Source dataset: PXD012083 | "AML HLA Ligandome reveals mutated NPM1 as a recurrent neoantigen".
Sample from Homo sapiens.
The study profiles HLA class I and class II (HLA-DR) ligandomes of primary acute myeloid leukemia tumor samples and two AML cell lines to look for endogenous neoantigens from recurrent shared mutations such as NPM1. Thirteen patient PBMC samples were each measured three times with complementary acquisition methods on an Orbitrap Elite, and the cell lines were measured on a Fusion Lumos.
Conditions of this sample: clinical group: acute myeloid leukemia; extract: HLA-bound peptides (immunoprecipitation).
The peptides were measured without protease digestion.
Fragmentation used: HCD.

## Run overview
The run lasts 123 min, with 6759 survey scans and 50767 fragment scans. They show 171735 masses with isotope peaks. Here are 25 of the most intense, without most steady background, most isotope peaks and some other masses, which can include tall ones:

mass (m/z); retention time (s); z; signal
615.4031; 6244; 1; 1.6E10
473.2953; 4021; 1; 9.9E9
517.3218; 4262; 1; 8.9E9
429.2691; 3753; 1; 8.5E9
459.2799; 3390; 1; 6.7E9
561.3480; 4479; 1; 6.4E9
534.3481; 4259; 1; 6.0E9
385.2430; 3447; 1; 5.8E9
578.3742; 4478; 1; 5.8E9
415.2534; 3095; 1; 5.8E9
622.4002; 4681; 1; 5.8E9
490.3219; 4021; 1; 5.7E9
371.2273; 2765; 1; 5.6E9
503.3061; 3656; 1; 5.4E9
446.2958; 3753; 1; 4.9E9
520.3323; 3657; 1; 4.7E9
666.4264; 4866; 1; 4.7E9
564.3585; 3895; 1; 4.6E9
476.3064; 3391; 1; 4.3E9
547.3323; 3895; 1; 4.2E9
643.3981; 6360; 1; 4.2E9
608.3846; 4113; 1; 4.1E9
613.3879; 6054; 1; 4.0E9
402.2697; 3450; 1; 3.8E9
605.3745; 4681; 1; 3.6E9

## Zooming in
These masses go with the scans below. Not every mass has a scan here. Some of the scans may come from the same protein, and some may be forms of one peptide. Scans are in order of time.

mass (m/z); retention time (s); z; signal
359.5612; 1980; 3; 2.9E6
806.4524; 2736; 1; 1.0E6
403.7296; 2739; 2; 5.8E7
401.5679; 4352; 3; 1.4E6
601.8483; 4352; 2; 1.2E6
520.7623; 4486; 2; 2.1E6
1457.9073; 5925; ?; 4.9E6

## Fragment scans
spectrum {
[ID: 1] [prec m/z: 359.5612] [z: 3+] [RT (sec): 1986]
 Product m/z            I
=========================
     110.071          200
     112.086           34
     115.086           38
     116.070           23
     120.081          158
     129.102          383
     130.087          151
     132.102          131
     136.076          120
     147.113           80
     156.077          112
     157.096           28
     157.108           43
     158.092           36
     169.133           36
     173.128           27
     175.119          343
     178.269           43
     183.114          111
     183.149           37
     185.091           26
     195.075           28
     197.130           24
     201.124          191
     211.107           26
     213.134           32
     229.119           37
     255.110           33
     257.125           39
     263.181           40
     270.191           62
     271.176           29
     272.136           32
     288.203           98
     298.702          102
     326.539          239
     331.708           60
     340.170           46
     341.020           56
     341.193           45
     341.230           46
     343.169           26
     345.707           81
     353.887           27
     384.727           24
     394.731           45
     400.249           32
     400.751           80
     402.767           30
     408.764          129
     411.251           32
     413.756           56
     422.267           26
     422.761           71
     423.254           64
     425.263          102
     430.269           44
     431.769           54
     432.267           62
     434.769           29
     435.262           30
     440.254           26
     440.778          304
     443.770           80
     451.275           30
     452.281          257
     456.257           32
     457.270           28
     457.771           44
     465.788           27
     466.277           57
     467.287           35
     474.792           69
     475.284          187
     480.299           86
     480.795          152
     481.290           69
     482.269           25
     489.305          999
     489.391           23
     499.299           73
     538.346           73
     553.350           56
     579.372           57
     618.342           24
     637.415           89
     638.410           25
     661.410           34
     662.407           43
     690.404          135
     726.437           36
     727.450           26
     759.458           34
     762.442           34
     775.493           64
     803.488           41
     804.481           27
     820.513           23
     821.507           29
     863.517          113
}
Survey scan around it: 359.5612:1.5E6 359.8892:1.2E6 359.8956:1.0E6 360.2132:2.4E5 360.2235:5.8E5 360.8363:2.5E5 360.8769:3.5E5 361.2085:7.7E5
Peak identities:
175.119 y1 +R
288.203 y2 +I
425.263 y3 +H
213.134 y3²⁺
538.346 y4 +I
637.415 y5 +V
440.778 y7²⁺ +SR
489.305 y8²⁺ +P
326.539 y8³⁺
197.130 b2 +VP
157.108 y1-H2O
158.092 y1-NH3
270.191 y2-H2O
271.176 y2-NH3
863.517 y7-NH3
431.769 y7-H2O²⁺
432.267 y7-NH3²⁺
480.299 y8-H2O²⁺
480.795 y8-NH3²⁺
169.133 a2
353.887 precursor-NH3³⁺
341.193 internal-PSR
553.350 internal-PSRVI
690.404 internal-PSRVIH
110.071 immonium H
112.086 immonium R-NH3
Best candidate: VPSRVIHIR - high
Protein: Polypyrimidine tract-binding protein 1 (PTBP1, P26599)

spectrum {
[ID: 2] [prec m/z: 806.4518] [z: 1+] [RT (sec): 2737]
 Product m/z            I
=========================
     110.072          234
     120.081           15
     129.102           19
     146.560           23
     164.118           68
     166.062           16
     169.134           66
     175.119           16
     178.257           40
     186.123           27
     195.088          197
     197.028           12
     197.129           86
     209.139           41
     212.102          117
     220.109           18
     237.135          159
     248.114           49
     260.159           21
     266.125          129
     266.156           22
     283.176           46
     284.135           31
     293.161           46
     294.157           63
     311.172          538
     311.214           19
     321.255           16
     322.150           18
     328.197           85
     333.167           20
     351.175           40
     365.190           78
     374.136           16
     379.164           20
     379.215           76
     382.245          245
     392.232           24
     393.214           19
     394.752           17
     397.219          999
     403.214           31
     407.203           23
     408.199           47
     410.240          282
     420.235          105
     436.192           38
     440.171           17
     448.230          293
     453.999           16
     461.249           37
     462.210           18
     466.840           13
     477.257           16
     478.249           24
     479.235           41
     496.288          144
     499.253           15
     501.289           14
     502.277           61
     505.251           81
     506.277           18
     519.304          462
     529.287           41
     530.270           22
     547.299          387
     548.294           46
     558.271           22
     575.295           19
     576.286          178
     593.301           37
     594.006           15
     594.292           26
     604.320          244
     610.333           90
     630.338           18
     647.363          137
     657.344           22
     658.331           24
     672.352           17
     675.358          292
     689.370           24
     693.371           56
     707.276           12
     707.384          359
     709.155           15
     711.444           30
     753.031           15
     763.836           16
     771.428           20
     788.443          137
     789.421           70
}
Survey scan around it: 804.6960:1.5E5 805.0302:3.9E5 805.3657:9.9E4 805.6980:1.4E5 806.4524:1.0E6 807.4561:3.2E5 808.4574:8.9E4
Peak identities:
260.159 y3 +GAL
397.219 y4 +H
496.288 y5 +V
610.333 y6 +N
707.384 y7 +P
197.129 b2 +VP
311.172 b3 +N
410.240 b4 +V
547.299 b5 +H
604.320 b6 +G
675.358 b7 +A
593.301 y6-NH3
392.232 b4-H2O
393.214 b4-NH3
529.287 b5-H2O
530.270 b5-NH3
657.344 b7-H2O
658.331 b7-NH3
169.134 a2
283.176 a3
382.245 a4
519.304 a5
647.363 a7
788.443 precursor-H2O
789.421 precursor-NH3
195.088 internal-HG
209.139 internal-VH-CO
212.102 internal-PN
237.135 internal-VH
266.125 internal-HGA
294.157 internal-VHG
351.175 internal-NVH
365.190 internal-VHGA
408.199 internal-NVHG
448.230 internal-PNVH
505.251 internal-PNVHG
576.286 internal-PNVHGA
110.072 immonium H
Best candidate: VPNVHGAL - high
Protein: Polypyrimidine tract-binding protein 1 (PTBP1, P26599)

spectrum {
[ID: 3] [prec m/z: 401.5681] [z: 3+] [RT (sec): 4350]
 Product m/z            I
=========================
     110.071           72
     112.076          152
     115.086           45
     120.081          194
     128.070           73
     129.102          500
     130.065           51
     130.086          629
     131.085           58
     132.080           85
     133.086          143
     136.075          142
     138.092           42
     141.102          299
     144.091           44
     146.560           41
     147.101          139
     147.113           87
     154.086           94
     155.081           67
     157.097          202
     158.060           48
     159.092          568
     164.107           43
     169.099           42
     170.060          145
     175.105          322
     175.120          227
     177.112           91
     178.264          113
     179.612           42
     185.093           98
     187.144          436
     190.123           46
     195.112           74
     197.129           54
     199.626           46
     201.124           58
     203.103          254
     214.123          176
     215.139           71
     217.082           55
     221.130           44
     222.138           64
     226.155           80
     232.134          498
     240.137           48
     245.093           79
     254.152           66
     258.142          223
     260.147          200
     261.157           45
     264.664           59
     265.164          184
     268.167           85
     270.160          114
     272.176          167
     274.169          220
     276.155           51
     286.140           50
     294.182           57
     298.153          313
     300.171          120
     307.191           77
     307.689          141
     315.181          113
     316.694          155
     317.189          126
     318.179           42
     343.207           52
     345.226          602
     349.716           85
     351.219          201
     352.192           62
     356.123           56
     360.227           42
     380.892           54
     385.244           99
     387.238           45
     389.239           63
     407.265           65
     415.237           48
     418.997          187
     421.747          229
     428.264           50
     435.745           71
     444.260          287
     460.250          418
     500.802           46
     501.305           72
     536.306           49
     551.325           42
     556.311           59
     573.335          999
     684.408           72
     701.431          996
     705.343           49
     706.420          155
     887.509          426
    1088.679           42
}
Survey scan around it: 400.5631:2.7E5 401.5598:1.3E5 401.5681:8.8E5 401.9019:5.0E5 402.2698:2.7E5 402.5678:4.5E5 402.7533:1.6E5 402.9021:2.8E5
Peak identities:
175.120 y1 +R
345.226 y3 +GL
460.250 y4 +D
573.335 y5 +L
701.431 y6 +K
351.219 y6²⁺
887.509 y7 +W
444.260 y7²⁺
500.802 y8²⁺ +I
551.325 y9²⁺ +T
203.103 b2 +TT
556.311 y5-NH3
684.408 y6-NH3
435.745 y7-NH3²⁺
185.093 b2-H2O
175.105 a2
286.140 internal-LDG
428.264 internal-IWK
159.092 immonium W
Best candidate: TTIWKLDGLR - high
Protein: Solute carrier family 25 member 32 (SLC25A32, Q9H2D1)

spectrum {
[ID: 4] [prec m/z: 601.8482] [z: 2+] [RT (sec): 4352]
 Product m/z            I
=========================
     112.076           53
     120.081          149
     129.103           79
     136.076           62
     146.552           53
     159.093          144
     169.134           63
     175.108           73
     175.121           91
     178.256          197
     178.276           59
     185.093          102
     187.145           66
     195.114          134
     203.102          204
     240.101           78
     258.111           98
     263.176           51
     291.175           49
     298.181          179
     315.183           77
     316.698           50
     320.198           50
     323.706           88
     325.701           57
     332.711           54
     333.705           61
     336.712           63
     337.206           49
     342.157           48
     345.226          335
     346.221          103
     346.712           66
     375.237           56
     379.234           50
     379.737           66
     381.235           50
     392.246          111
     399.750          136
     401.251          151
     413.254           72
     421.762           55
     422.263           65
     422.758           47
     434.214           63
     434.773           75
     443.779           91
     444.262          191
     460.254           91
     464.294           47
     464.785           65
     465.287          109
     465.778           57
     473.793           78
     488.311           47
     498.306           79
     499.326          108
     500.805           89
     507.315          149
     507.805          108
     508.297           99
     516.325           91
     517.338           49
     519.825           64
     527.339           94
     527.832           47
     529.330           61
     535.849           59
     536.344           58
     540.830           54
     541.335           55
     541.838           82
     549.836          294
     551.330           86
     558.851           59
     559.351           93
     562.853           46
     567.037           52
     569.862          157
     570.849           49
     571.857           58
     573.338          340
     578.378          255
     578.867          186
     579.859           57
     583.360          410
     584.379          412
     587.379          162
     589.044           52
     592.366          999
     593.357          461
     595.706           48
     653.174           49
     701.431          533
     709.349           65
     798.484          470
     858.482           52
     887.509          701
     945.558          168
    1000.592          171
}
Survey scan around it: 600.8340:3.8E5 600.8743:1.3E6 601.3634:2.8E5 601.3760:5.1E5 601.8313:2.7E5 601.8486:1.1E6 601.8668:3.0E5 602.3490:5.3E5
Same neutral mass as scan 3, in a different charge state and at about the same time. Recurring here: that scan's y3, y4, y5, y6, y7, y7²⁺, y8²⁺ and y9²⁺.
Peak identities:
175.121 y1 +R
345.226 y3 +GL
460.254 y4 +D
573.338 y5 +L
701.431 y6 +K
887.509 y7 +W
444.262 y7²⁺
1000.592 y8 +I
500.805 y8²⁺
551.330 y9²⁺ +T
203.102 b2 +TT
858.482 b7
185.093 b2-H2O
298.181 b3-H2O
175.108 a2
159.093 immonium W
Best candidate: TTIWKLDGLR - high
Protein: Solute carrier family 25 member 32 (SLC25A32, Q9H2D1)

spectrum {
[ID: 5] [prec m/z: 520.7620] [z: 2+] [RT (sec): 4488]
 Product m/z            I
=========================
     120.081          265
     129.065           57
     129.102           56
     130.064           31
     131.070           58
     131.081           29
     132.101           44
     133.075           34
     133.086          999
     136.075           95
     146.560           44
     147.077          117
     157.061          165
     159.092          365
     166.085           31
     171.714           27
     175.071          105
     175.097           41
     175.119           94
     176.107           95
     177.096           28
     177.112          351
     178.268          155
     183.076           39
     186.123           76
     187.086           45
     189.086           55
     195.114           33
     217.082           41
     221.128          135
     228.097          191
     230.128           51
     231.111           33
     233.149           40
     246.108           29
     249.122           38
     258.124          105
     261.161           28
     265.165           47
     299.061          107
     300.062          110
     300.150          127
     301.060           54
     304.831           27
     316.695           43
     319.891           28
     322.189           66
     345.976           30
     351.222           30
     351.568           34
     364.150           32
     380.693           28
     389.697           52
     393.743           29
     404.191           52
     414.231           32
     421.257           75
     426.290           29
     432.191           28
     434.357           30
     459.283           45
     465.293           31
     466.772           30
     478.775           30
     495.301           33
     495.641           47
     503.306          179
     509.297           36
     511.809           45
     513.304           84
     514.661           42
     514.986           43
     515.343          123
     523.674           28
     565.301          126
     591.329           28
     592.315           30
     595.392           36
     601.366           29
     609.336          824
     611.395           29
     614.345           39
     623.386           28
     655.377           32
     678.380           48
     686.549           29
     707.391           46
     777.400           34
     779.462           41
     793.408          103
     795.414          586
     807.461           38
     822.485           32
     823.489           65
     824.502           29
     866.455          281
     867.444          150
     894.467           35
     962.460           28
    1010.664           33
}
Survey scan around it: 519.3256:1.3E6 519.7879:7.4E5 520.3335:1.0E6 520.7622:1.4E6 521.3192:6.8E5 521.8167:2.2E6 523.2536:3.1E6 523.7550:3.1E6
Peak identities:
175.119 y1 +R
322.189 y2 +F
421.257 y3 +V
609.336 y5 +ST
795.414 y6 +W
866.455 y7 +A
175.071 b2 +SS
246.108 b3 +A
432.191 b4 +W
591.329 y5-H2O
592.315 y5-NH3
777.400 y6-H2O
389.697 y6-NH3²⁺
157.061 b2-H2O
228.097 b3-H2O
147.077 a2
404.191 a4
120.081 immonium F
159.092 immonium W
Best candidate: SSAWSTVFR - high
Protein: Solute carrier family 25 member 32 (SLC25A32, Q9H2D1)

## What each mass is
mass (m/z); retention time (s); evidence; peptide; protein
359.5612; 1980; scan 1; VPSRVIHIR; PTBP1
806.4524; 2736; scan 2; VPNVHGAL; PTBP1
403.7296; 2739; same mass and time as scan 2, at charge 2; VPNVHGAL; PTBP1
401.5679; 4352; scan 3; TTIWKLDGLR; SLC25A32
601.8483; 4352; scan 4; TTIWKLDGLR; SLC25A32
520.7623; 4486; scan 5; SSAWSTVFR; SLC25A32
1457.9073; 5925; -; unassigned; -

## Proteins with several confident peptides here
- Scans 1 and 2: 2 peptides of Polypyrimidine tract-binding protein 1 (PTBP1, P26599). These scans cover residues 56-64 and 327-334 of its 557 residues.
- Scans 3, 4 and 5: 2 peptides of Solute carrier family 25 member 32 (SLC25A32, Q9H2D1). These scans cover residues 11-19 and 70-79 of its 315 residues.